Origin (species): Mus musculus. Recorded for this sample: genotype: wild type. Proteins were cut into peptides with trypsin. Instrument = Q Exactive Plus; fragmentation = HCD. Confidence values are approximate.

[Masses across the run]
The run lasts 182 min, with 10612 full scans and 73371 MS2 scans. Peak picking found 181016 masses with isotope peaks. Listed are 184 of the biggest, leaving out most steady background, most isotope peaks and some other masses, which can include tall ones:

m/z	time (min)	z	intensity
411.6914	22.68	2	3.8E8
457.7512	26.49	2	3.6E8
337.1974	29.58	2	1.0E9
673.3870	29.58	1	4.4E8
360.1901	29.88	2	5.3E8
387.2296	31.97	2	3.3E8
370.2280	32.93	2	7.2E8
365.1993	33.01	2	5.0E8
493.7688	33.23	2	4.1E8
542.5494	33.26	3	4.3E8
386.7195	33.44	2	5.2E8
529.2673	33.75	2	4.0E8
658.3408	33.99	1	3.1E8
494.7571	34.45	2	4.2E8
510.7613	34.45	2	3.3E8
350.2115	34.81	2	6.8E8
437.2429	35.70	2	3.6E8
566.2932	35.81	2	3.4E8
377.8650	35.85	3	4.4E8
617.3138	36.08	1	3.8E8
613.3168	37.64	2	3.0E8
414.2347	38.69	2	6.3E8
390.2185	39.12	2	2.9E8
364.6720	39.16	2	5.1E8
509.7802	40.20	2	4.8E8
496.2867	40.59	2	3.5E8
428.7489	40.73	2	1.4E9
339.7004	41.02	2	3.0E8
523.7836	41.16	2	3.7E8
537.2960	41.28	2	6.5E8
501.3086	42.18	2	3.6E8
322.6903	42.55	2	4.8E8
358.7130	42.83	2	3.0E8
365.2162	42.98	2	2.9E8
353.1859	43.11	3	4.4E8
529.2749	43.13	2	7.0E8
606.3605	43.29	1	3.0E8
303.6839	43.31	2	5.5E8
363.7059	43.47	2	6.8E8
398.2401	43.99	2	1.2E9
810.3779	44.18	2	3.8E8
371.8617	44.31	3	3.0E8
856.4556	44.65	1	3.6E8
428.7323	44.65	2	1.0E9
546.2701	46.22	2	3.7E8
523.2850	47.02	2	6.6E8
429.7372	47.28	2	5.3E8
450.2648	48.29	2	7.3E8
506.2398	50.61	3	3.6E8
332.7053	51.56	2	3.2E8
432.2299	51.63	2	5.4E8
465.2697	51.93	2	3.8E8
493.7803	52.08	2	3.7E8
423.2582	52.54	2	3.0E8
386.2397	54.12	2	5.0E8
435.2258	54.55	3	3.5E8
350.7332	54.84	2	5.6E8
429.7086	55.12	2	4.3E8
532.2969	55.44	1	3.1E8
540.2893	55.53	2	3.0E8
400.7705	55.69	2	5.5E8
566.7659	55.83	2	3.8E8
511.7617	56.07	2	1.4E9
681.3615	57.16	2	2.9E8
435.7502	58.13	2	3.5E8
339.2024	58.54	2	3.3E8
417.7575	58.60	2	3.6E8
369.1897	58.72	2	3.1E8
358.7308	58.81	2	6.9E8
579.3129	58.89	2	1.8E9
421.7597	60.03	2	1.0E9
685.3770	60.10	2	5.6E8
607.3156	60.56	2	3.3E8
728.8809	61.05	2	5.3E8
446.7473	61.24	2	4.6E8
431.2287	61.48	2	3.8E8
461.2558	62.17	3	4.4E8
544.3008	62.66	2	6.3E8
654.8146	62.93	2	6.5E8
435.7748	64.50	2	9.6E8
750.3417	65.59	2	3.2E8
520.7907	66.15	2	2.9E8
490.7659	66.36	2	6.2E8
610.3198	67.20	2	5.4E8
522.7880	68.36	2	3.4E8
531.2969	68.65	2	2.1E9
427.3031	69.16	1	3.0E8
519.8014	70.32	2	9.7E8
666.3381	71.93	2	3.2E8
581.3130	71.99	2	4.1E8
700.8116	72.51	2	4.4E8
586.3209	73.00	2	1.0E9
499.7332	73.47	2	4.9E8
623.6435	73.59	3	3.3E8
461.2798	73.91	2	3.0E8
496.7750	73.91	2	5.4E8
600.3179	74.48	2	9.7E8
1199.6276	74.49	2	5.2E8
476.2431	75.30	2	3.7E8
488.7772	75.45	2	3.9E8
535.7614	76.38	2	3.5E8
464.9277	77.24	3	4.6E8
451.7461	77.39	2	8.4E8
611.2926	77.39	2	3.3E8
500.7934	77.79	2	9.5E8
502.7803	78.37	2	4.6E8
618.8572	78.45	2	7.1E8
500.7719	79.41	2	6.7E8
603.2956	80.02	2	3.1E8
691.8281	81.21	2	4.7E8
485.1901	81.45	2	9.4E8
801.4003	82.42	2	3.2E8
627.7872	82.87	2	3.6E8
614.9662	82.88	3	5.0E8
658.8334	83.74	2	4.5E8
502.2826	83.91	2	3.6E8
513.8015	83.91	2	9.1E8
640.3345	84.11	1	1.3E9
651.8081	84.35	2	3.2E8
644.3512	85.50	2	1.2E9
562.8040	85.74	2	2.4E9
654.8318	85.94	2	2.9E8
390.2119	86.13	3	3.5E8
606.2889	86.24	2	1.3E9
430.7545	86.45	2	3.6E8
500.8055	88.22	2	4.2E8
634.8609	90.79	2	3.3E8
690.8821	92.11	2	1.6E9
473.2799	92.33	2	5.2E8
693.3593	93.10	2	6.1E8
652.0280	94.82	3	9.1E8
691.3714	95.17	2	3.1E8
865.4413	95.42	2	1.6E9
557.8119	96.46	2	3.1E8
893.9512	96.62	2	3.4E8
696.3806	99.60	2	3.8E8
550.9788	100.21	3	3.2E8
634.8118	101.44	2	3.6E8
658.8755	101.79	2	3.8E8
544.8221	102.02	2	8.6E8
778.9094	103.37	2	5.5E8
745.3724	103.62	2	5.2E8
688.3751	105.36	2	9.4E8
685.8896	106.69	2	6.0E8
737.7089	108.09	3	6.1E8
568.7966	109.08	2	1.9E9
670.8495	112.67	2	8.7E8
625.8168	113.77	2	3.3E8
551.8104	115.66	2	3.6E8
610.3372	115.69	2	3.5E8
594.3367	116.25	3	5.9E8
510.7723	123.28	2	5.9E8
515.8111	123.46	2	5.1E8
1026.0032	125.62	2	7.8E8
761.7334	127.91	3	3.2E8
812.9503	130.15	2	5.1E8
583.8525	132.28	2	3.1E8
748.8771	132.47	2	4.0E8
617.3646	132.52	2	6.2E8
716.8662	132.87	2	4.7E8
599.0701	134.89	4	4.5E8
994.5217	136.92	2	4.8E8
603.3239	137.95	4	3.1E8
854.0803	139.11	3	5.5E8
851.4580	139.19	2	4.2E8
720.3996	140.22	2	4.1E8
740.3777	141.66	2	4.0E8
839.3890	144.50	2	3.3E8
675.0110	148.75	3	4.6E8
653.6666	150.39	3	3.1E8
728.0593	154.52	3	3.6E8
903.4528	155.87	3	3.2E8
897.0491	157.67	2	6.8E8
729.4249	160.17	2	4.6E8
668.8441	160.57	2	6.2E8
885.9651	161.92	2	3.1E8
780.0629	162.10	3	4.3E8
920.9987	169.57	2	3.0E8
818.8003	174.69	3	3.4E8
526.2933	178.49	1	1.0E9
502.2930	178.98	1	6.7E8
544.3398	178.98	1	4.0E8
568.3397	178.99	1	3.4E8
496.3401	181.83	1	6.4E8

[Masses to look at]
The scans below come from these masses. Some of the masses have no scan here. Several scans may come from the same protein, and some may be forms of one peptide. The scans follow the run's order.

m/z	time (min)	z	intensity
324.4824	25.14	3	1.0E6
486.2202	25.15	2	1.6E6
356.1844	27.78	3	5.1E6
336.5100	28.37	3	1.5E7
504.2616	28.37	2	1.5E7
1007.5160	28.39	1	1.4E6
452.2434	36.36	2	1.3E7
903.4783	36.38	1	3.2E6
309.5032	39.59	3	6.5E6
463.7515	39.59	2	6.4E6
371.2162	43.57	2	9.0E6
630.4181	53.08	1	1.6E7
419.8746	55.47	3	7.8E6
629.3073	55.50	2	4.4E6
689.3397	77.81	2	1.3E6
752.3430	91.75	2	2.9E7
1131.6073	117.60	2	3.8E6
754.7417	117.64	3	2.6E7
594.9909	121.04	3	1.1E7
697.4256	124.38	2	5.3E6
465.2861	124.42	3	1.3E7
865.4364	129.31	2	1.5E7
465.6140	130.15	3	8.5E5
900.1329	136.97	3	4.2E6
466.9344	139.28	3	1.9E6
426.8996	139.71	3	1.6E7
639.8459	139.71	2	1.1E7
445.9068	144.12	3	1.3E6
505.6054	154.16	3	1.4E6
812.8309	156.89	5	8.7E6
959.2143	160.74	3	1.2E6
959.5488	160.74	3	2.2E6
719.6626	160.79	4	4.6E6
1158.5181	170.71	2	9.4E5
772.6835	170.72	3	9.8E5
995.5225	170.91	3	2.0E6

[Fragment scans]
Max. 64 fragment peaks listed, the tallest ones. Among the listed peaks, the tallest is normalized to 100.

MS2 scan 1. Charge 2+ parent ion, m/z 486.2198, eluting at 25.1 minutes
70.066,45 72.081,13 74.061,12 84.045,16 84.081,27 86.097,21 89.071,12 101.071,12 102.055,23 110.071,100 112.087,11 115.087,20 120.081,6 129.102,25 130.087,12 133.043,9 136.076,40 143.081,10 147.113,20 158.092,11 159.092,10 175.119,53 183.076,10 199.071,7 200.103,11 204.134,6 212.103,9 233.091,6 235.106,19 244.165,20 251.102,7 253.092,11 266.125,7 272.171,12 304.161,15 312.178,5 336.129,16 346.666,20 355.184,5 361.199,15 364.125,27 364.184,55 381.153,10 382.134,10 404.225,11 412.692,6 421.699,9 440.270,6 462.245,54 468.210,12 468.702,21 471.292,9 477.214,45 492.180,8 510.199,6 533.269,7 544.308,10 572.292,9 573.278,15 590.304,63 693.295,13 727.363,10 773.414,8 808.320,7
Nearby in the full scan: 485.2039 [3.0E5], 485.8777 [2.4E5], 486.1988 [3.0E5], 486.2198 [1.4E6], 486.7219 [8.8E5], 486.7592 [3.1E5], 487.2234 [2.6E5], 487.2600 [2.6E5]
Fragment annotation: immonium T = 74.061, immonium E-H2O = 84.045, immonium Q = 101.071, a1 = 102.055, immonium H = 110.071, immonium R-NH3 = 112.087, y1-NH3 = 158.092, immonium W = 159.092, y1 = 175.119, int DH = 253.092, int HQ = 266.125, y5-H2O(2+) = 355.184, y2 = 361.199, b3-H2O = 364.125, y5(2+) = 364.184, int DHQ = 381.153, b3 = 382.134, y6-H2O(2+) = 412.692, y6(2+) = 421.699, y3 = 462.245, prec-H2O(2+) = 477.214, b4-H2O = 492.180, b4 = 510.199, y4-H2O = 572.292, y4-NH3 = 573.278, y4 = 590.304, y5 = 727.363
Possible identities: {"EDHQTWR": "99%"}
Source protein: Solute carrier family 12 member 5 (Slc12a5, Q91V14)

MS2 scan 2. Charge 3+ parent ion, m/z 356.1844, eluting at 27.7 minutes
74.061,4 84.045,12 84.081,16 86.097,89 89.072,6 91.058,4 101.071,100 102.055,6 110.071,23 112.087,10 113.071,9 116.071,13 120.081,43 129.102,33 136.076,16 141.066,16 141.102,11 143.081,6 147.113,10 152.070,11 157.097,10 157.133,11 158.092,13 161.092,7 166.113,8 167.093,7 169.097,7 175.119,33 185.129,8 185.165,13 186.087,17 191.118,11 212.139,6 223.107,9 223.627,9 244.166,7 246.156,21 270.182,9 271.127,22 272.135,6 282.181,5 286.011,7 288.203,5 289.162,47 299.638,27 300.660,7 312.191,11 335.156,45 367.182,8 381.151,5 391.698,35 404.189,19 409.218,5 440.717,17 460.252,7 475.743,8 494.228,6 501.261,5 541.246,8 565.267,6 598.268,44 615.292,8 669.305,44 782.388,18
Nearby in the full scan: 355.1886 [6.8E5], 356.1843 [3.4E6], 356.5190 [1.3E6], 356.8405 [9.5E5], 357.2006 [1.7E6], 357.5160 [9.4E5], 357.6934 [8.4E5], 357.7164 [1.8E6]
Fragment annotation: immonium L/I = 86.097, a1 = 101.071, immonium H = 110.071, immonium R-NH3 = 112.087, int GV-CO = 129.102, int GV = 157.097, int LA-CO = 157.133, a2 = 158.092, y1 = 175.119, int LA = 185.129, b2 = 186.087, int GVL = 270.182, y4(2+) = 271.127, y2-NH3 = 272.135, y2 = 289.162, y5(2+) = 299.638, y6(2+) = 335.156, int AGHD = 381.151, y7(2+) = 391.698, y3 = 404.189, y4 = 541.246, y5 = 598.268, y6 = 669.305, y7 = 782.388
Possible identities: {"(cam)-AGVLAGHDNR": "75%"}
Source protein: Guanine nucleotide-binding protein G(I)/G(S)/G(T) subunit beta-1 (Gnb1, P62874) (or a close relative), if the peptide is right

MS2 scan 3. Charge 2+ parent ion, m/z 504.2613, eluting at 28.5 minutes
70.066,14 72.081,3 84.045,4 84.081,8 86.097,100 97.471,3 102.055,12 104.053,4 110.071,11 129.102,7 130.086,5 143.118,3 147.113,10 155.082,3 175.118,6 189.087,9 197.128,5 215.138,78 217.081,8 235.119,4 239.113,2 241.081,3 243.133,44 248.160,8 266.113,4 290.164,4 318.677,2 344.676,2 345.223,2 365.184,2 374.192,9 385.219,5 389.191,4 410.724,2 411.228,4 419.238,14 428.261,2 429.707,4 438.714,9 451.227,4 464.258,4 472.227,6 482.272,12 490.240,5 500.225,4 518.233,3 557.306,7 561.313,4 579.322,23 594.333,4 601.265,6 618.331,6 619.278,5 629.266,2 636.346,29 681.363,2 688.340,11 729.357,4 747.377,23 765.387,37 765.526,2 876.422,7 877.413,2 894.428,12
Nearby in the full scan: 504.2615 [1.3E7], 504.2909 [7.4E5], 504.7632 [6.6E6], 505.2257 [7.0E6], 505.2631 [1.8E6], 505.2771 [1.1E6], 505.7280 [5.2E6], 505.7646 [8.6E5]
Fragment annotation: immonium P = 70.066, immonium E-H2O = 84.045, immonium K-NH3 = 84.081, immonium L/I = 86.097, immonium E = 102.055, immonium H = 110.071, y1-H2O = 129.102, y1-NH3 = 130.086, y1 = 147.113, int GP = 155.082, a2 = 215.138, int PH = 235.119, int HT = 239.113, b2 = 243.133, y2 = 248.160, y5(2+) = 290.164, y6(2+) = 318.677, y7-H2O(2+) = 374.192, y3 = 385.219, int GPPH = 389.191, y8-H2O(2+) = 438.714, y4-H2O = 464.258, y4 = 482.272, y5-H2O = 561.313, y5 = 579.322, y6-H2O = 618.331, y6 = 636.346, y7-H2O = 747.377, y7 = 765.387, y8-H2O = 876.422, y8 = 894.428
Possible identities: {"LEEGPPHTK": "99%"}
Source protein: Solute carrier family 12 member 5 (Slc12a5, Q91V14) (or a close relative)

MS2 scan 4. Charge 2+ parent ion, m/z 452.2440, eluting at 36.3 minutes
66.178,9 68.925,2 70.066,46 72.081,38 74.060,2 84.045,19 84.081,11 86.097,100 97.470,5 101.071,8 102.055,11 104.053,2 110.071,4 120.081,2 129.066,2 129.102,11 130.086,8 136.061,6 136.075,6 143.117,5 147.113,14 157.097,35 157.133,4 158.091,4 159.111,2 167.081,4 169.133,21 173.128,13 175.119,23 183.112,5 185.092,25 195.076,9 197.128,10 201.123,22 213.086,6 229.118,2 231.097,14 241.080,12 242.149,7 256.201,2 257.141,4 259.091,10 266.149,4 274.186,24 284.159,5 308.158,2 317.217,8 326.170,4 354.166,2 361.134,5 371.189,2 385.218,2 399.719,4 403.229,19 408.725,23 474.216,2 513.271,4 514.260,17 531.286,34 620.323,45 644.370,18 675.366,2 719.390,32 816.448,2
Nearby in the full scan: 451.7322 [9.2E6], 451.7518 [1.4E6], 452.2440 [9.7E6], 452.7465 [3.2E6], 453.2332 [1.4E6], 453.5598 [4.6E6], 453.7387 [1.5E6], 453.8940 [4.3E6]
Fragment annotation: immonium P = 70.066, immonium V = 72.081, immonium E-H2O = 84.045, immonium K-NH3 = 84.081, immonium L/I = 86.097, immonium E = 102.055, y1-H2O = 129.102, y1-NH3 = 130.086, y1 = 147.113, a2 = 157.097, b2-H2O = 167.081, int PV-CO = 169.133, b2 = 185.092, int PV = 197.128, b3-H2O = 266.149, b3 = 284.159, y3 = 317.217, int SSEG = 361.134, b4 = 371.189, y8-H2O(2+) = 399.719, y8(2+) = 408.725, y6 = 620.323, y7 = 719.390, y8 = 816.448
Possible identities: {"SPVSSEGIK": "99%"}
Source protein: Solute carrier family 12 member 5 (Slc12a5, Q91V14)

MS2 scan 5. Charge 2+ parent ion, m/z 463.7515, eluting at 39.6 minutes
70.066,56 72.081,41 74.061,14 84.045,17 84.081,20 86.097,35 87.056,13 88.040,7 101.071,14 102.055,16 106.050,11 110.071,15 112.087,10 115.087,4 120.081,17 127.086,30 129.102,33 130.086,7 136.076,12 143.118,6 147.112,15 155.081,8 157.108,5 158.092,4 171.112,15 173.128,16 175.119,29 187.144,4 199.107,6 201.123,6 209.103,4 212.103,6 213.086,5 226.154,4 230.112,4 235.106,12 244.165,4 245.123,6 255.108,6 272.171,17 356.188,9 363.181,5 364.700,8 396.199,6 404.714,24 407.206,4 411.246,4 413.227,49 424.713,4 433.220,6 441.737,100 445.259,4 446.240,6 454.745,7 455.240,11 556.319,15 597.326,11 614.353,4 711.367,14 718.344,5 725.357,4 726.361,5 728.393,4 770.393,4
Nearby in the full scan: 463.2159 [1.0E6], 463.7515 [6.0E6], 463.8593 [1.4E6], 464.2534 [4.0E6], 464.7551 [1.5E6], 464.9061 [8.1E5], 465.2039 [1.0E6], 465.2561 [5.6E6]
Fragment annotation: immonium P = 70.066, a1 = 74.061, immonium N = 87.056, immonium R-NH3 = 112.087, y1-H2O = 157.108, y1-NH3 = 158.092, a2 = 171.112, y1 = 175.119, b2 = 199.107, y2 = 272.171, y5-NH3(2+) = 356.188, y5(2+) = 364.700, y6-NH3(2+) = 404.714, y3-NH3 = 411.246, y6(2+) = 413.227, prec-H2O(2+) = 454.745, prec-NH3(2+) = 455.240, y4-NH3 = 597.326, y4 = 614.353, y5-NH3 = 711.367, y5 = 728.393
Possible identities: {"TPNWRPR": "98%"}
Source protein: Solute carrier family 12 member 5 (Slc12a5, Q91V14) (or a close relative)

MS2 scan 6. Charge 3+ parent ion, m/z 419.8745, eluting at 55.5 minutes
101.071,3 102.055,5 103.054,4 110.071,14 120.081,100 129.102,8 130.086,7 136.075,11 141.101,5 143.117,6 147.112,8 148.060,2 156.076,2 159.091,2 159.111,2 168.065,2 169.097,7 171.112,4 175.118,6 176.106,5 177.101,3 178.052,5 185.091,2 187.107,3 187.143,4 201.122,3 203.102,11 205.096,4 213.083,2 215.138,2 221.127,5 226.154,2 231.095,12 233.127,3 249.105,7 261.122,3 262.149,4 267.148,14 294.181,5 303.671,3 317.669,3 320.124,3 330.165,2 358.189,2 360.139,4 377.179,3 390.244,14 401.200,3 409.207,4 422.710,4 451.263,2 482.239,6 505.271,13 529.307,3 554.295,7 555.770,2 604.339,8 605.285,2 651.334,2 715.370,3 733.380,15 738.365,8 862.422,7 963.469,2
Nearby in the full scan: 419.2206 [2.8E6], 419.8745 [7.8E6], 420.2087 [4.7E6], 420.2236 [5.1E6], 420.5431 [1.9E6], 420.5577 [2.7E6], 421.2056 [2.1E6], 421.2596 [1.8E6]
Fragment annotation: immonium E = 102.055, immonium F = 120.081, y1-H2O = 129.102, y1-NH3 = 130.086, y1 = 147.112, int TE-CO = 203.102, int TE = 231.095, a2 = 267.148, y6-H2O(2+) = 358.189, int TEE = 360.139, y3 = 390.244, y7-H2O(2+) = 422.710, y8(2+) = 482.239, y4 = 505.271, y9(2+) = 555.770, y5 = 604.339, y6-H2O = 715.370, y6 = 733.380, y7 = 862.422, y8 = 963.469
Possible identities: {"FFTEEVDSRK": "99%"}
Source protein: Complex I assembly factor ACAD9, mitochondrial (Acad9, Q8JZN5)

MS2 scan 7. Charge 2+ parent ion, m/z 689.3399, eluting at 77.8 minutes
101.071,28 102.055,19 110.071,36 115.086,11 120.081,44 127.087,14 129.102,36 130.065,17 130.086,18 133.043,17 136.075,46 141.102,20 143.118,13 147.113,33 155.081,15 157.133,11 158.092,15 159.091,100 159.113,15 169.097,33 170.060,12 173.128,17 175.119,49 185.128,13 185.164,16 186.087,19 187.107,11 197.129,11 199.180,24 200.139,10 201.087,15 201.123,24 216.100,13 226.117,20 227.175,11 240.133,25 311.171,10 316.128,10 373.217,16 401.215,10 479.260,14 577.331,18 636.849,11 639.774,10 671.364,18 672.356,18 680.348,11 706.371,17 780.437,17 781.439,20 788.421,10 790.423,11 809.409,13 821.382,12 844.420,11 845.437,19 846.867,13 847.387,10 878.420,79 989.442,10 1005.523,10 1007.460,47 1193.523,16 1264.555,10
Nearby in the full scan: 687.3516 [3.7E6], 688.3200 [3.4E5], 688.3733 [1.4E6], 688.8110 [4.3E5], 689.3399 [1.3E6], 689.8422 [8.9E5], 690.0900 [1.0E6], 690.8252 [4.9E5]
Fragment annotation: immonium E = 102.055, a2 = 157.133, y1-NH3 = 158.092, immonium W = 159.091, y1 = 175.119, b2 = 185.128, y5 = 577.331, y6 = 706.371, y8 = 878.420, y9-H2O = 989.442, y9 = 1007.460
Possible identities: {"LAWEGN(deam)ETVTTR": "98%"}
Source protein: Solute carrier family 12 member 5 (Slc12a5, Q91V14)

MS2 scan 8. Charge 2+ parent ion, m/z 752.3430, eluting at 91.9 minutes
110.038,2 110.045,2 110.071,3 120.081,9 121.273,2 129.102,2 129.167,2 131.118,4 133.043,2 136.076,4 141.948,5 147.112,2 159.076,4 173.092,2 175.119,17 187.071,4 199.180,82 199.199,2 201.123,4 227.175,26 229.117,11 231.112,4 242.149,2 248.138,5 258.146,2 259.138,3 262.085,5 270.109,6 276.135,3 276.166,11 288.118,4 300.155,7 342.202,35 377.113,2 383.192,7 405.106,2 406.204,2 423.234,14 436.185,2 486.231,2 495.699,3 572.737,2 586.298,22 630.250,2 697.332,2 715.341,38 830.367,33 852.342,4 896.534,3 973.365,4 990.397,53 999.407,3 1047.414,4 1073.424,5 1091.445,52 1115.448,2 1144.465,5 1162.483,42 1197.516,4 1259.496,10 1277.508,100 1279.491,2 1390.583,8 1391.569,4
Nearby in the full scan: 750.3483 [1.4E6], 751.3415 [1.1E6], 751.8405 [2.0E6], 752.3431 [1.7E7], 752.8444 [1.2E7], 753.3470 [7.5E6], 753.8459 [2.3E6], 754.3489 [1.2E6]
Fragment annotation: immonium F = 120.081, immonium C(cam) = 133.043, immonium Y = 136.076, int N(deam)A-CO = 159.076, int AT = 173.092, y1 = 175.119, int N(deam)A = 187.071, a2 = 199.180, int LN(deam)-CO = 201.123, b2 = 227.175, int LN(deam) = 229.117, y2-NH3 = 259.138, int TC(cam) = 262.085, int N(deam)AT-H2O = 270.109, y2 = 276.166, int N(deam)AT = 288.118, int LN(deam)A = 300.155, b3 = 342.202, int TC(cam)D = 377.113, int C(cam)DE = 405.106, y3-NH3 = 406.204, y3 = 423.234, y7(2+) = 495.699, y9-H2O(2+) = 572.737, y4 = 586.298, y10-H2O(2+) = 630.250, y5-H2O = 697.332, y5 = 715.341, y6 = 830.367, y7-NH3 = 973.365, y7 = 990.397, y8-H2O = 1073.424, y8 = 1091.445, y9-H2O = 1144.465, y9 = 1162.483, y10-H2O = 1259.496, y10 = 1277.508, y11 = 1390.583
Possible identities: {"LLN(deam)ATC(cam)DEYFTR": "99%"}
Source protein: Solute carrier family 12 member 5 (Slc12a5, Q91V14)

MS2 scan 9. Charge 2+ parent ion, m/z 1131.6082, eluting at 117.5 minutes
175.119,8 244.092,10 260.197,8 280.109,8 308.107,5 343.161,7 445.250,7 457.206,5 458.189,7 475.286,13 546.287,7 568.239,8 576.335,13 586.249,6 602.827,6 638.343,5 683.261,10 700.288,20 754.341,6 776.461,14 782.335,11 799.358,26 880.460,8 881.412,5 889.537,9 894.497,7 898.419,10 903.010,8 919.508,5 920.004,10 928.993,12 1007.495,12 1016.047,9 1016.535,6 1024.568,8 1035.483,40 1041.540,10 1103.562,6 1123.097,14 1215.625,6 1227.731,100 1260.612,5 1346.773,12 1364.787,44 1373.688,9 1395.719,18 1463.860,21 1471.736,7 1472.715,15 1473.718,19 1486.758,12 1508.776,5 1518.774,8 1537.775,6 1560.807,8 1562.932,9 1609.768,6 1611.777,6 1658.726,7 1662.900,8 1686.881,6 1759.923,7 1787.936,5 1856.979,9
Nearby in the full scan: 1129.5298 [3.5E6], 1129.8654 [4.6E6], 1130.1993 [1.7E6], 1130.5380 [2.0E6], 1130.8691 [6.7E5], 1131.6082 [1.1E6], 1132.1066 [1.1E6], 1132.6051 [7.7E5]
Fragment annotation: int DQ = 244.092, y2 = 260.197, b3 = 343.161, int DQNV = 457.206, b4 = 458.189, y4 = 475.286, b5-H2O = 568.239, y5 = 576.335, b5 = 586.249, b6-NH3 = 683.261, b6 = 700.288, y7 = 776.461, b7-NH3 = 782.335, b7 = 799.358, b8-NH3 = 881.412, y8 = 889.537, y16-NH3(2+) = 894.497, b8 = 898.419, y16(2+) = 903.010, b17-H2O(2+) = 928.993, a9 = 1007.495, y18-NH3(2+) = 1016.047, y18(2+) = 1024.568, b9 = 1035.483, prec-NH3(2+) = 1123.097, y11 = 1227.731, b11 = 1260.612, y12-H2O = 1346.773, y12 = 1364.787, b12 = 1373.688, y13 = 1463.860, b13 = 1486.758, y14 = 1562.932, b15 = 1686.881, a16 = 1759.923, b16 = 1787.936, b17-H2O = 1856.979
Possible identities: {"VDQDQNVVHPQLLSLTSQLK": "99%"}
Source protein: Solute carrier family 12 member 5 (Slc12a5, Q91V14)

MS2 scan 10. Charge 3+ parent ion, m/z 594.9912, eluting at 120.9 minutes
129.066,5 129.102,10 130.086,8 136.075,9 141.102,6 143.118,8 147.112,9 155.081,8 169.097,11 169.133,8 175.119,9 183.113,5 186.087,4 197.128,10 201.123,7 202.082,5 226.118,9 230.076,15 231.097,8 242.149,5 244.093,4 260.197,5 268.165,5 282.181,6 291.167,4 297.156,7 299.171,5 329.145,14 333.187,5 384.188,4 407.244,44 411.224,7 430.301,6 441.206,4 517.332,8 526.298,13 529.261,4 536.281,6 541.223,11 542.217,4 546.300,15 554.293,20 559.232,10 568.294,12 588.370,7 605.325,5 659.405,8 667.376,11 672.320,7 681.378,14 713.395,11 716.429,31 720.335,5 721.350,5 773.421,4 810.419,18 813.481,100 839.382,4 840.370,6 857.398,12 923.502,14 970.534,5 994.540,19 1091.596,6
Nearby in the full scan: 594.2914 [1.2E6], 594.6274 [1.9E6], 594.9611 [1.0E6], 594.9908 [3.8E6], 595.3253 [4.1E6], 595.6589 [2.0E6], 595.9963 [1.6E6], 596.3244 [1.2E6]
Fragment annotation: int GA = 129.066, y1-H2O = 129.102, y1-NH3 = 130.086, y1 = 147.112, int PG = 155.081, int VT-H2O = 183.113, int QG = 186.087, int VT = 201.123, a2 = 202.082, int PGA = 226.118, b2 = 230.076, int TE = 231.097, int IQ = 242.149, y2 = 260.197, int GIP = 268.165, int PGAA = 297.156, int IQG = 299.171, b3 = 329.145, int PGAAS = 384.188, y9(2+) = 407.244, y4 = 430.301, int PGAASG = 441.206, y5 = 517.332, b5-H2O = 541.223, b5 = 559.232, y6 = 588.370, y7 = 659.405, b6 = 672.320, y8 = 716.429, y9 = 813.481, b8-H2O = 839.382, b8-NH3 = 840.370, b8 = 857.398
Possible identities: {"N(deam)NVTEIQGIPGAASGLIK": "60%", "NN(deam)VTEIQGIPGAASGLIK": "35%"}
Source protein: Solute carrier family 12 member 5 (Slc12a5, Q91V14)

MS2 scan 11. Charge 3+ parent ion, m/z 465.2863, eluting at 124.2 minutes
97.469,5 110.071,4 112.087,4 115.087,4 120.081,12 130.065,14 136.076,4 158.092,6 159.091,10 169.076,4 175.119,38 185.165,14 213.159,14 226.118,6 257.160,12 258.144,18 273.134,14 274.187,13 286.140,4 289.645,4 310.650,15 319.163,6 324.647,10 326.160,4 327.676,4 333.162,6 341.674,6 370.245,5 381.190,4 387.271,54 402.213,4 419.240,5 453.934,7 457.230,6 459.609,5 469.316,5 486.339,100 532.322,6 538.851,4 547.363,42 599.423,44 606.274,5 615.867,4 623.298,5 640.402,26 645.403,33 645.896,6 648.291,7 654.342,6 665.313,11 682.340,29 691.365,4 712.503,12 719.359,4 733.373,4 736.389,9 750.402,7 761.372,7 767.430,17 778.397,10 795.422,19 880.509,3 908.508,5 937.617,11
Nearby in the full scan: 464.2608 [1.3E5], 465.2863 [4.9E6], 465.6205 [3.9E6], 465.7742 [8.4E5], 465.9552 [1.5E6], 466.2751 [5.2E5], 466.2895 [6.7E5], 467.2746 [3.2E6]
Fragment annotation: immonium R-NH3 = 112.087, y1-NH3 = 158.092, immonium W = 159.091, y1 = 175.119, int LV-CO = 185.165, int LV = 213.159, int PQ = 226.118, y2-NH3 = 257.160, a2 = 273.134, y2 = 274.187, b5-NH3(2+) = 333.162, b5(2+) = 341.674, y3-NH3 = 370.245, y3 = 387.271, b3 = 457.230, prec-NH3(3+) = 459.609, y8(2+) = 469.316, y4 = 486.339, y9-NH3(2+) = 538.851, y9(2+) = 547.363, y5 = 599.423, y10(2+) = 640.402, a5 = 654.342, b5-NH3 = 665.313, b5 = 682.340, y6 = 712.503, a6 = 767.430, b6-NH3 = 778.397, b6 = 795.422, a7 = 880.509, b7 = 908.508, y8 = 937.617
Possible identities: {"NWRPQLLVLVR": "99%"}
Source protein: Solute carrier family 12 member 5 (Slc12a5, Q91V14)

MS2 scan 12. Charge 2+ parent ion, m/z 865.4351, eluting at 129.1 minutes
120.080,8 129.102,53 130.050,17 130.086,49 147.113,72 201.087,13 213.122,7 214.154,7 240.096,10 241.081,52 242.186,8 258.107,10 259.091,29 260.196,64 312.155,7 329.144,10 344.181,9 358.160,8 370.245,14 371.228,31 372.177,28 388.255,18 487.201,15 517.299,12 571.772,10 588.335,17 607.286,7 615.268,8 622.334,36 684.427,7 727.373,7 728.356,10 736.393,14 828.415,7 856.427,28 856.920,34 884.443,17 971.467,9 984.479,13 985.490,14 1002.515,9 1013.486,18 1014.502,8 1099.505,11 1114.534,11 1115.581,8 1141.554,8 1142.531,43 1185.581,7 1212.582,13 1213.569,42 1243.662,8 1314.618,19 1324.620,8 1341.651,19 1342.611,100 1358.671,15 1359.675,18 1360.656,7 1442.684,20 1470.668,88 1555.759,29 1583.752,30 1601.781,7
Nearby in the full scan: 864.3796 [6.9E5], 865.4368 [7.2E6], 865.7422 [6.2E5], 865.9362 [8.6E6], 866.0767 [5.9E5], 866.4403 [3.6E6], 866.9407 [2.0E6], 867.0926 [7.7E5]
Fragment annotation: y1-H2O = 129.102, y1-NH3 = 130.086, y1 = 147.113, int EA = 201.087, int QE-H2O = 240.096, y2-H2O = 242.186, int QE = 258.107, y2 = 260.196, int QEA = 329.144, int ELD = 358.160, y3-NH3 = 371.228, y3 = 388.255, y4 = 517.299, b9(2+) = 571.772, y5 = 588.335, b10(2+) = 607.286, y12-NH3(2+) = 727.373, y7-NH3 = 828.415, prec-H2O(2+) = 856.427, prec-NH3(2+) = 856.920, b8 = 1013.486, a9 = 1114.534, b9 = 1142.531, a10 = 1185.581, b10 = 1213.569, a11 = 1314.618, b11-H2O = 1324.620, b11 = 1342.611, a12 = 1442.684, b12 = 1470.668, a13 = 1555.759, b13 = 1583.752
Possible identities: {"(carb)-SELDQLRQEAEQLK": "30%"}
Source protein: Guanine nucleotide-binding protein G(I)/G(S)/G(T) subunit beta-1 (Gnb1, P62874), if the peptide is right

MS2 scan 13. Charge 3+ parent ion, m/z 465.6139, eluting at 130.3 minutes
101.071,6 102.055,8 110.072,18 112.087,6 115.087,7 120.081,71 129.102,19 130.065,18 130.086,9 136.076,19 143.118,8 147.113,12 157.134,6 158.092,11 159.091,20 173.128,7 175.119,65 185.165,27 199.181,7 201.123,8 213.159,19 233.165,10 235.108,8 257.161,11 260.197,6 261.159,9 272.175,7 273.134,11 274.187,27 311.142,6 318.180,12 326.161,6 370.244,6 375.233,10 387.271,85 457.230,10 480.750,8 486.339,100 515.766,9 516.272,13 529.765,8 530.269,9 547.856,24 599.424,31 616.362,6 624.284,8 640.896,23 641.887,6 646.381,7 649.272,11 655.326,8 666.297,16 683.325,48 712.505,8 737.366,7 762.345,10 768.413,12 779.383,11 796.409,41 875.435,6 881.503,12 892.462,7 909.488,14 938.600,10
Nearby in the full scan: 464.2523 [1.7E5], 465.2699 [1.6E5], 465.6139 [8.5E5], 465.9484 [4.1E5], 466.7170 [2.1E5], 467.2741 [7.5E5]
Against scan 11, this peptide measures about 0.98 Da heavier. The peaks in common include that scan's b3, y1, y2, y3, y4, y5 and y6. Shifted by that mass, divided by the ion's charge: that scan's b5 to 683.325, b6 to 796.409, b7 to 909.488, y8 to 938.600, y9(2+) to 547.856.
Fragment annotation: immonium R-NH3 = 112.087, y1-NH3 = 158.092, immonium W = 159.091, y1 = 175.119, int LV-CO = 185.165, int LV = 213.159, y2-NH3 = 257.161, a2 = 273.134, y2 = 274.187, y3-NH3 = 370.244, y3 = 387.271, b3 = 457.230, y4 = 486.339, y9(2+) = 547.856, y5 = 599.424, y10(2+) = 640.896, a5 = 655.326, b5-NH3 = 666.297, b5 = 683.325, y6 = 712.505, a6 = 768.413, b6-NH3 = 779.383, b6 = 796.409, a7 = 881.503, b7-NH3 = 892.462, b7 = 909.488, y8 = 938.600
Possible identities: {"NWRPQ(deam)LLVLVR": "98%"}
Source protein: Solute carrier family 12 member 5 (Slc12a5, Q91V14)

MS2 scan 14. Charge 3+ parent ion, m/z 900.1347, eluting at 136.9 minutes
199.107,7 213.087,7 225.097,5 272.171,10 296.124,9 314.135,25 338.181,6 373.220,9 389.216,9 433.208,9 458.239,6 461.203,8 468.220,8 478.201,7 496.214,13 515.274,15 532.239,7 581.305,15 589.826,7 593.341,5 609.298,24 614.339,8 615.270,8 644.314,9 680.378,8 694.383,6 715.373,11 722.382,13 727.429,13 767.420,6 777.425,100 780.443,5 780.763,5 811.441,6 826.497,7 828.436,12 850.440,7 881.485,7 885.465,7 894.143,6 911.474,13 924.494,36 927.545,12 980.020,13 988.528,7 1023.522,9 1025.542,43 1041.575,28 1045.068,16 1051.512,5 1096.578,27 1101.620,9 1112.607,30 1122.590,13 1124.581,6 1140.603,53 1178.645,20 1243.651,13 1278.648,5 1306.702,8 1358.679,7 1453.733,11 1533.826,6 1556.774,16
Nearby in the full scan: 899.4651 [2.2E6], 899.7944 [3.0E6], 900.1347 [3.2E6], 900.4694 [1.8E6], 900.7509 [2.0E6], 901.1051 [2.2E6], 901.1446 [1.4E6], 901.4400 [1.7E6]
Fragment annotation: y2 = 272.171, int SHL = 338.181, a5 = 468.220, b5-H2O = 478.201, b5 = 496.214, y4 = 515.274, y10-NH3(2+) = 581.305, y10(2+) = 589.826, b6 = 609.298, y5 = 614.339, a7 = 694.383, b7 = 722.382, y6 = 727.429, y14(2+) = 767.420, y7 = 826.497, b8 = 850.440, prec-NH3(3+) = 894.143, y18(2+) = 924.494, y8 = 927.545, y19-NH3(2+) = 980.020, y19(2+) = 988.528, a11 = 1023.522, y9 = 1041.575, y20(2+) = 1045.068, b11 = 1051.512, y21(2+) = 1101.620, y10 = 1178.645, b14 = 1278.648, y11 = 1306.702, y14 = 1533.826
Possible identities: {"DGVSHLIQSGGLGGLQHNTVLVGWPR at M+1": "90%"}
Source protein: Solute carrier family 12 member 5 (Slc12a5, Q91V14)

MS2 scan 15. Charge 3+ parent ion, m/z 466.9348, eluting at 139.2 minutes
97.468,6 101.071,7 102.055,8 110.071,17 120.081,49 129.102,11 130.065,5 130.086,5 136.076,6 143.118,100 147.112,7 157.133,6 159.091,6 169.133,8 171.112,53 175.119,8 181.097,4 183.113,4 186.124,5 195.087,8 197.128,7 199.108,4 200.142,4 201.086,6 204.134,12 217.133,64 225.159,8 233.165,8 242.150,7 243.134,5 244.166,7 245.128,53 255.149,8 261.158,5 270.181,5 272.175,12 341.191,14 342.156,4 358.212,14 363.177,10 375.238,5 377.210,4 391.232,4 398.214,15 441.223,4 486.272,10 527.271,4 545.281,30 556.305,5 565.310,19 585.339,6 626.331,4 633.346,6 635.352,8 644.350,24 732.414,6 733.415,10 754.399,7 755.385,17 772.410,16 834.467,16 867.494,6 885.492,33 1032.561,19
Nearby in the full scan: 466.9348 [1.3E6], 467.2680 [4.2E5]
Fragment annotation: immonium Q = 101.071, immonium H = 110.071, immonium F = 120.081, y1-H2O = 129.102, y1-NH3 = 130.086, a2 = 143.118, y1 = 147.112, int VP-CO = 169.133, b2 = 171.112, y2-H2O = 186.124, int GH = 195.087, int VP = 197.128, y2 = 204.134, int PF-CO = 217.133, int FL-CO = 233.165, int LQ = 242.150, int PF = 245.128, int FL = 261.158, b3 = 270.181, y3 = 341.191, int FGH = 342.156, int PFL = 358.212, y10(3+) = 377.210, y4 = 398.214, int VFGH = 441.223, int PFLQ = 486.272, y5 = 545.281, y10(2+) = 565.310, int PFLQV = 585.339, y6 = 644.350, y7-NH3 = 755.385, y7 = 772.410, y8 = 885.492, y9 = 1032.561
Possible identities: {"GIVPFLQVFGHGK": "99%"}
Source protein: Solute carrier family 12 member 5 (Slc12a5, Q91V14)

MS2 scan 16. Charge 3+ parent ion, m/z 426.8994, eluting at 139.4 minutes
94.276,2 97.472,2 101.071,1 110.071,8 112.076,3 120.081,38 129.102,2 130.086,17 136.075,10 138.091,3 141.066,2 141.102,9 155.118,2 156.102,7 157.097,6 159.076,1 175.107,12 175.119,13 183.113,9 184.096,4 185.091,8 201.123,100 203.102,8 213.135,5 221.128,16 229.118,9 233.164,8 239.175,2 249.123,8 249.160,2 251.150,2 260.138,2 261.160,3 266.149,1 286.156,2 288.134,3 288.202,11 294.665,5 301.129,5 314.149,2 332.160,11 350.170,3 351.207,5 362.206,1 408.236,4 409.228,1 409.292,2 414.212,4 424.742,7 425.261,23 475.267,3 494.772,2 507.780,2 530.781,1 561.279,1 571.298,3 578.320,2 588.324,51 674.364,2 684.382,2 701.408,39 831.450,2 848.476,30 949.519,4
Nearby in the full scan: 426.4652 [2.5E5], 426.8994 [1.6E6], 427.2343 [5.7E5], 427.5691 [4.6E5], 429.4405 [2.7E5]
Fragment annotation: immonium H = 110.071, immonium F = 120.081, immonium Y = 136.075, int TT-CO = 175.107, y1 = 175.119, int TT-H2O = 185.091, a2 = 201.123, int TT = 203.102, y3(2+) = 213.135, int TF-CO = 221.128, b2 = 229.118, int FL-CO = 233.164, int TF = 249.123, int HL = 251.150, int FL = 261.160, y4-NH3(2+) = 286.156, y2 = 288.202, y4(2+) = 294.665, int YH = 301.129, int TTF-H2O = 332.160, int TTF = 350.170, y5(2+) = 351.207, int TFL = 362.206, y3-NH3 = 408.236, int LYH = 414.212, y6(2+) = 424.742, y3 = 425.261, y7(2+) = 475.267, int FLYH = 561.279, y4-NH3 = 571.298, y4 = 588.324, y5-NH3 = 684.382, y5 = 701.408, y6-NH3 = 831.450, y6 = 848.476, y7 = 949.519
Possible identities: {"DLTTFLYHLR": "99%"}
Source protein: Solute carrier family 12 member 5 (Slc12a5, Q91V14)

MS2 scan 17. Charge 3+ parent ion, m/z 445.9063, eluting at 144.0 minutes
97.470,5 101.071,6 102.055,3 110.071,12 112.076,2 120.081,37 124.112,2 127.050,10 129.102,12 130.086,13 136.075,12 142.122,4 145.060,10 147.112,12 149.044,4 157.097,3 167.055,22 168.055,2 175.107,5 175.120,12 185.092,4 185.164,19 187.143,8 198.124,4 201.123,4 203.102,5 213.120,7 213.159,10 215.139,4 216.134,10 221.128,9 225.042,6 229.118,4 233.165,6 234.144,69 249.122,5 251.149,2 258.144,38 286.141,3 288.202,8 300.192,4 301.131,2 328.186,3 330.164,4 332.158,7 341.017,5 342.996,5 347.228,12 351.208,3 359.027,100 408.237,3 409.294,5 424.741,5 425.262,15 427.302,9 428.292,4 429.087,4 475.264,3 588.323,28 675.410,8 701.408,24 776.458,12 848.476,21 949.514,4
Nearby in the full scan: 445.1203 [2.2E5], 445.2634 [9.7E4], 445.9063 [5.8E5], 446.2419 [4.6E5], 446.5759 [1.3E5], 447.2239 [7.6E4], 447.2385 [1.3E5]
Fragment annotation: immonium H = 110.071, immonium F = 120.081, immonium Y = 136.075, a1 = 145.060, y1 = 175.120, a2 = 258.144, b2 = 286.141, y2 = 288.202, y5(2+) = 351.208, y3-NH3 = 408.237, y6(2+) = 424.741, y3 = 425.262, y7(2+) = 475.264, y4 = 588.323, y5 = 701.408, y6 = 848.476, y7 = 949.514
Possible identities: {"(cam)-DLTTFLYHLR": "45%", "D(cam)LTTFLYHLR": "10%"}
Source protein: Solute carrier family 12 member 5 (Slc12a5, Q91V14), if the peptide is right

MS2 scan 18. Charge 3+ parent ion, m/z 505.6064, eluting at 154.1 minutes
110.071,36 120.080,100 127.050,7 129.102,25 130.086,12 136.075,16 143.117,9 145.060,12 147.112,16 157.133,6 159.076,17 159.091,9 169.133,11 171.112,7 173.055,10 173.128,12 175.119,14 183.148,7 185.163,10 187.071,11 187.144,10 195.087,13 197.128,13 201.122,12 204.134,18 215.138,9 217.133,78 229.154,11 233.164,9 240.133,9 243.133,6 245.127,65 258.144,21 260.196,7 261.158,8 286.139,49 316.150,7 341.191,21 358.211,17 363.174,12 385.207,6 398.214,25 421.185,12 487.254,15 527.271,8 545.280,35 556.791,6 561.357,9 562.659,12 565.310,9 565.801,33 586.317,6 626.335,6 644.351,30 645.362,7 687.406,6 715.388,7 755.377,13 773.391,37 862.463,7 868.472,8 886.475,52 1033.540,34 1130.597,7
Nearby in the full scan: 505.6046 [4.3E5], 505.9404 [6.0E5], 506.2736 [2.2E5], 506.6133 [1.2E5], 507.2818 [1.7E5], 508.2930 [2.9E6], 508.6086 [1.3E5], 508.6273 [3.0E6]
Against scan 15, the neutral mass is about 116.01 Da heavier. Recurring here: that scan's y1, y2, y3, y4, y5 and y6.
Fragment annotation: immonium H = 110.071, immonium F = 120.080, y1-H2O = 129.102, y1-NH3 = 130.086, int GI-CO = 143.117, a2 = 145.060, y1 = 147.112, int VP-CO = 169.133, int GI = 171.112, b2 = 173.055, int GH = 195.087, int VP = 197.128, y2 = 204.134, int LQ(deam)-CO = 215.138, int PF-CO = 217.133, int FL-CO = 233.164, int LQ(deam) = 243.133, int PF = 245.127, a3 = 258.144, int FL = 261.158, b3 = 286.139, y3 = 341.191, int PFL = 358.211, b4 = 385.207, y4 = 398.214, int PFLQ(deam) = 487.254, y5 = 545.280, y10(2+) = 565.801, int PFLQ(deam)V = 586.317, y6 = 644.351, y7 = 773.391, y8 = 886.475, y9 = 1033.540, y10 = 1130.597
Possible identities: {"DGIVPFLQ(deam)VFGHGK": "99%"}
Source protein: Solute carrier family 12 member 5 (Slc12a5, Q91V14)

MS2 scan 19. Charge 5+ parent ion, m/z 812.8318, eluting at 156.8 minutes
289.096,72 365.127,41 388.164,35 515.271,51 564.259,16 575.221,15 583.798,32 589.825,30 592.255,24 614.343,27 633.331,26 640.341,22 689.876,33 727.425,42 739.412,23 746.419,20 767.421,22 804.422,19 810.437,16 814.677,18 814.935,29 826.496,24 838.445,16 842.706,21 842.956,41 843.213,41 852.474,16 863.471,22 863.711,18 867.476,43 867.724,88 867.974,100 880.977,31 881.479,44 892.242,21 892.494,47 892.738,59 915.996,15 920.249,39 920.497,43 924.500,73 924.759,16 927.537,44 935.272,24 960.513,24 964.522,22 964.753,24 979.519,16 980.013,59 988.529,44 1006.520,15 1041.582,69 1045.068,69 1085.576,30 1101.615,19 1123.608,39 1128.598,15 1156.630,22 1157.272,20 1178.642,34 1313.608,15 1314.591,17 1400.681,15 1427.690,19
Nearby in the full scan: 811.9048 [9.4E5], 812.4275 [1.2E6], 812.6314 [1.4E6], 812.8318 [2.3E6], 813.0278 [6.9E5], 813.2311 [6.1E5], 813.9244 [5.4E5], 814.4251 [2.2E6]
Fragment annotation: b3 = 365.127, int C(cam)QV = 388.164, y4 = 515.271, a5 = 564.259, b5-NH3 = 575.221, y10(2+) = 589.825, b5 = 592.255, y5 = 614.343, y6 = 727.425, y14(2+) = 767.421, y7 = 826.496, y16(2+) = 852.474, y17(2+) = 880.977, y17(2+) isotope = 881.479, y18-NH3(2+) = 915.996, y18(2+) = 924.500, y8 = 927.537, y19-H2O(2+) = 979.519, y19-NH3(2+) = 980.013, y19(2+) = 988.529, b29(3+) = 1006.520, y9 = 1041.582, y20(2+) = 1045.068, y31(3+) = 1085.576, y21(2+) = 1101.615, y10 = 1178.642
Possible identities: {"GFC(cam)QVVISSNLRDGVSHLIQSGGLGGLQHNTVLVGWPR at M+2": "85%"}
Source protein: Solute carrier family 12 member 5 (Slc12a5, Q91V14)

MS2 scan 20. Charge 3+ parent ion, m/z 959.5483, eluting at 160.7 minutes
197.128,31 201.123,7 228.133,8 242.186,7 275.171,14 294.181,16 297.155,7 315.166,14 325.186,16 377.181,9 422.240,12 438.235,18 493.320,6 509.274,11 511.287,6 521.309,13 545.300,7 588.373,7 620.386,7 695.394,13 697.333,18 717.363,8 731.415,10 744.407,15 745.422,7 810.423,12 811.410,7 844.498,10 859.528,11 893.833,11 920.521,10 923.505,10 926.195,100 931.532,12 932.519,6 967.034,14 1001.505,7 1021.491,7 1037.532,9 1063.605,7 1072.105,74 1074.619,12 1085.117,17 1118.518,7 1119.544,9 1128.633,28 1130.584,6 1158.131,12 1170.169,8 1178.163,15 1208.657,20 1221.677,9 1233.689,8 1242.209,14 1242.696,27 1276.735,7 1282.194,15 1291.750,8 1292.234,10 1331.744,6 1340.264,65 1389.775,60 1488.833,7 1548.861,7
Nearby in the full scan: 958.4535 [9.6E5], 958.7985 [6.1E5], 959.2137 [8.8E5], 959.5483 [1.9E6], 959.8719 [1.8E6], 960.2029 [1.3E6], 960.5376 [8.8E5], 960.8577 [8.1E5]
Fragment annotation: b2 = 197.128, y2-NH3 = 201.123, y3 = 275.171, b3 = 294.181, int QVS-H2O = 297.155, int QVS = 315.166, int PVQ = 325.186, int PPVQ = 422.240, y4 = 438.235, y5 = 509.274, int PVQVS = 511.287, b5 = 521.309, b6 = 620.386, y7 = 697.333, y8 = 810.423, b17(2+) = 920.521, y9 = 923.505, y26(3+) = 926.195, y20(2+) = 1085.117, y21(2+) = 1128.633, y22(2+) = 1178.163, y23-NH3(2+) = 1233.689, y23(2+) = 1242.209, y24(2+) = 1291.750, b24-H2O(2+) = 1292.234, y25-NH3(2+) = 1331.744, y25(2+) = 1340.264
Possible identities: {"VPPVQVSPLIKFGRYSALIIGMAYGAK at M+1": "99%"}
Source protein: ATP synthase F(0) complex subunit e, mitochondrial (Atp5me, Q06185)

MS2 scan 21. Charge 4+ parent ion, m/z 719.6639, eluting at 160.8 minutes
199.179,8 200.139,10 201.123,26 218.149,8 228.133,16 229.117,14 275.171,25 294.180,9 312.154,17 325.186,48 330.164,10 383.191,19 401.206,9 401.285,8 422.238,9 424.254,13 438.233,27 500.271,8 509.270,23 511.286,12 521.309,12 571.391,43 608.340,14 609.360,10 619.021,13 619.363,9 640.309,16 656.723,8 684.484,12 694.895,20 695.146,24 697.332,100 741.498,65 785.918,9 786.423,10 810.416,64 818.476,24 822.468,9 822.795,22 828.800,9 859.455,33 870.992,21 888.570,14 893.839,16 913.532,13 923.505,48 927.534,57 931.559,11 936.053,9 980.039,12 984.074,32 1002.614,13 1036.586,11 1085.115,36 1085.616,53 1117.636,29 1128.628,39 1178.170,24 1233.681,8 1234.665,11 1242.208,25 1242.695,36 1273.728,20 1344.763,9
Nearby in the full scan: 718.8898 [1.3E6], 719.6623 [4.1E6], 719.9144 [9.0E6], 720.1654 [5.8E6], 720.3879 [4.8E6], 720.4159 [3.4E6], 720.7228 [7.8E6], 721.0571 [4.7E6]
Fragment annotation: y2-H2O = 200.139, y2-NH3 = 201.123, y2 = 218.149, int VQ = 228.133, y3 = 275.171, b3 = 294.180, int PVQ = 325.186, int PPVQ = 422.238, int PVQV = 424.254, y4 = 438.233, y5 = 509.270, int PVQVS = 511.286, b5 = 521.309, int PPVQVS = 608.340, y6 = 640.309, y26(4+) = 694.895, y26(4+) isotope = 695.146, y7 = 697.332, y15(2+) = 785.918, y15(2+) isotope = 786.423, y8 = 810.416, y16(2+) = 859.455, y25(3+) = 893.839, y9 = 923.505, y18(2+) = 980.039, y10 = 1036.586, y20(2+) = 1085.115, y20(2+) isotope = 1085.616, y21(2+) = 1128.628, y22(2+) = 1178.170, y23-NH3(2+) = 1233.681, y23(2+) = 1242.208
Possible identities: {"VPPVQVSPLIKFGRYSALIIGMAYGAK": "99%"}
Source protein: ATP synthase F(0) complex subunit e, mitochondrial (Atp5me, Q06185)

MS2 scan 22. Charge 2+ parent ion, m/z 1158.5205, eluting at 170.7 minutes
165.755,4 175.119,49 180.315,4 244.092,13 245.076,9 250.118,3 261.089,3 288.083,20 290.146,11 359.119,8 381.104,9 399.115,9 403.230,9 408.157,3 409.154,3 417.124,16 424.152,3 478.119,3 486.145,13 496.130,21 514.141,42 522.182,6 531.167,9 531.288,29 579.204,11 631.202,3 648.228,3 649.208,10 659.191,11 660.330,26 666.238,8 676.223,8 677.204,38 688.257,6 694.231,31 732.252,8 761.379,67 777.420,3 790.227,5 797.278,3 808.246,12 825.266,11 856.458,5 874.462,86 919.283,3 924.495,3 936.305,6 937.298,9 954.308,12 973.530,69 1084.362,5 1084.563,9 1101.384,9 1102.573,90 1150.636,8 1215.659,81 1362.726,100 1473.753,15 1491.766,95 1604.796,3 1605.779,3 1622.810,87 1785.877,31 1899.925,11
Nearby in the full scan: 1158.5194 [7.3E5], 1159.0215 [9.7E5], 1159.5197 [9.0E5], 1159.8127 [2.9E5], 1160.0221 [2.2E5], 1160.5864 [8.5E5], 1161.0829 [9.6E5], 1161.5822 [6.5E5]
Fragment annotation: y1 = 175.119, int EN = 244.092, int DE = 245.076, int ME = 261.089, b3 = 288.083, y2 = 290.146, int DEN = 359.119, b4-H2O = 399.115, y3 = 403.230, int MEF = 408.157, int NYM = 409.154, b4 = 417.124, int YME = 424.152, b5-NH3 = 514.141, int DENY = 522.182, b5 = 531.167, y4 = 531.288, y5 = 660.330, a6 = 666.238, b6-H2O = 676.223, b6-NH3 = 677.204, b6 = 694.231, y6 = 761.379, a7 = 797.278, b7-NH3 = 808.246, b7 = 825.266, y7-H2O = 856.458, y7 = 874.462, b8-H2O = 936.305, b8 = 954.308, y8 = 973.530, b9-NH3 = 1084.362, y9-H2O = 1084.563, b9 = 1101.384, y9 = 1102.573, y10 = 1215.659, y11 = 1362.726, y12-H2O = 1473.753, y12 = 1491.766, y13-H2O = 1604.796, y13-NH3 = 1605.779, y13 = 1622.810, y14 = 1785.877, y15 = 1899.925
Possible identities: {"N(deam)GDENYMEFLEVLTEQLDR": "95%"}
Source protein: Solute carrier family 12 member 5 (Slc12a5, Q91V14)

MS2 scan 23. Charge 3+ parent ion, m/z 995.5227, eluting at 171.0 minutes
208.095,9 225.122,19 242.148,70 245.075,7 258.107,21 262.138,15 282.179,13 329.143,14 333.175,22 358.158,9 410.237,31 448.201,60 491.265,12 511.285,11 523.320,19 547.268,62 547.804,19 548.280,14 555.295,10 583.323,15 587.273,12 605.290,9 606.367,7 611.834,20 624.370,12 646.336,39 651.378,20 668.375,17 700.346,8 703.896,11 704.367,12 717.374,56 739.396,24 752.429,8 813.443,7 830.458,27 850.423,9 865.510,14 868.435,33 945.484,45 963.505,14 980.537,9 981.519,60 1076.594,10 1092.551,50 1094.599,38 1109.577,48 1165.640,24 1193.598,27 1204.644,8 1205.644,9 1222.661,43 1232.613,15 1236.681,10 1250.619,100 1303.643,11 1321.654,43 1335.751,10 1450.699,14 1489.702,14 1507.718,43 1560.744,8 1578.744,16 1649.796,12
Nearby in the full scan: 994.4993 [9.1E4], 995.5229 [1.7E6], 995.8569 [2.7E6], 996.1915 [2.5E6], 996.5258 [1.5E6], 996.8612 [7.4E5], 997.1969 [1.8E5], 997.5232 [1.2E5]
Fragment annotation: b2-NH3 = 225.122, b2 = 242.148, int DE = 245.075, int AGE = 258.107, y2 = 262.138, int PAL = 282.179, int AAGE = 329.143, y3 = 333.175, int LDE = 358.158, b4 = 410.237, y4 = 448.201, int PALQT = 511.285, b5 = 523.320, y5 = 547.268, int PALQTL = 624.370, y6 = 646.336, b6 = 651.378, y7-NH3 = 700.346, y7 = 717.374, b7 = 752.429, y8 = 830.458, b8 = 865.510, y9 = 945.484, b9-NH3 = 963.505, b9 = 980.537, y10 = 1092.551, b10 = 1109.577, y11 = 1193.598, b11-H2O = 1204.644, b11-NH3 = 1205.644, b11 = 1222.661, y12-H2O = 1232.613, y12 = 1250.619, y13-H2O = 1303.643, y13 = 1321.654, b12 = 1335.751, y14 = 1450.699, y15-H2O = 1489.702, y15 = 1507.718, y16-H2O = 1560.744, y16 = 1578.744, y17 = 1649.796
Possible identities: {"LQPALQTLDELLAAGEAGTFDIAVVDADK": "99%"}
Source protein: Catechol O-methyltransferase domain-containing protein 1 (Comtd1, Q8BIG7)

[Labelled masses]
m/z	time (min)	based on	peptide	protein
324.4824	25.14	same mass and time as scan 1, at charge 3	EDHQTWR	Slc12a5
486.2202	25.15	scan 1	EDHQTWR	Slc12a5
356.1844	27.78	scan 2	(cam)-AGVLAGHDNR (uncertain)	Gnb1 (or a close relative), if the peptide is right
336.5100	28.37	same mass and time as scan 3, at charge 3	LEEGPPHTK	Slc12a5 (or a close relative)
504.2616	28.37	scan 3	LEEGPPHTK	Slc12a5 (or a close relative)
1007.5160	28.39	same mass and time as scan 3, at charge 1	LEEGPPHTK	Slc12a5 (or a close relative)
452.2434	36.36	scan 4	SPVSSEGIK	Slc12a5
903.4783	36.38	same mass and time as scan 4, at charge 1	SPVSSEGIK	Slc12a5
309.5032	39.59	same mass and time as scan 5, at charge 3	TPNWRPR	Slc12a5 (or a close relative)
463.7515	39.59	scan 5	TPNWRPR	Slc12a5 (or a close relative)
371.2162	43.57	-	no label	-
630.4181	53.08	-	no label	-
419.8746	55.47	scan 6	FFTEEVDSRK	Acad9
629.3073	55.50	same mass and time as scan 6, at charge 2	FFTEEVDSRK	Acad9
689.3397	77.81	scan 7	LAWEGN(deam)ETVTTR	Slc12a5
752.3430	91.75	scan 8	LLN(deam)ATC(cam)DEYFTR	Slc12a5
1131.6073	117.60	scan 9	VDQDQNVVHPQLLSLTSQLK	Slc12a5
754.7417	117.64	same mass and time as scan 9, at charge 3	VDQDQNVVHPQLLSLTSQLK	Slc12a5
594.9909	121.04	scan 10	N(deam)NVTEIQGIPGAASGLIK (site uncertain)	Slc12a5
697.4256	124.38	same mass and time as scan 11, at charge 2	NWRPQLLVLVR	Slc12a5
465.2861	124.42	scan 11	NWRPQLLVLVR	Slc12a5
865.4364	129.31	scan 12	(carb)-SELDQLRQEAEQLK (only a guess)	Gnb1, if the peptide is right
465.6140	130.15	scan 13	NWRPQ(deam)LLVLVR	Slc12a5
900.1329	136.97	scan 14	DGVSHLIQSGGLGGLQHNTVLVGWPR at M+1	Slc12a5
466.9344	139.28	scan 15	GIVPFLQVFGHGK	Slc12a5
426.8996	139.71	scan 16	DLTTFLYHLR	Slc12a5
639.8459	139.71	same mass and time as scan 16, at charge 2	DLTTFLYHLR	Slc12a5
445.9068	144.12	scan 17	(cam)-DLTTFLYHLR (only a guess)	Slc12a5, if the peptide is right
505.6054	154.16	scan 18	DGIVPFLQ(deam)VFGHGK	Slc12a5
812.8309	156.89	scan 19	GFC(cam)QVVISSNLRDGVSHLIQSGGLGGLQHNTVLVGWPR at M+2	Slc12a5
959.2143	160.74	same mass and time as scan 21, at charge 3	VPPVQVSPLIKFGRYSALIIGMAYGAK	Atp5me
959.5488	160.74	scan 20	VPPVQVSPLIKFGRYSALIIGMAYGAK at M+1	Atp5me
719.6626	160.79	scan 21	VPPVQVSPLIKFGRYSALIIGMAYGAK	Atp5me
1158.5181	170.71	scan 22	N(deam)GDENYMEFLEVLTEQLDR	Slc12a5
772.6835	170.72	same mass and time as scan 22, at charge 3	N(deam)GDENYMEFLEVLTEQLDR	Slc12a5
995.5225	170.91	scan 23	LQPALQTLDELLAAGEAGTFDIAVVDADK	Comtd1

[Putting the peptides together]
- Scans 1, 3, 4, 5, 7, 8, 9, 10, 11, 13, 14, 15, 16, 18, 19 and 22: 15 peptides of Solute carrier family 12 member 5 (Slc12a5, Q91V14). These scans cover residues 328-339, 349-378, 539-552, 607-613, 683-722, 763-800, 806-812, 897-906, 1044-1052 and 1104-1122 of its 1138 residues. 2 of the peptides could also come from a close relative. Scan 17 may belong here too.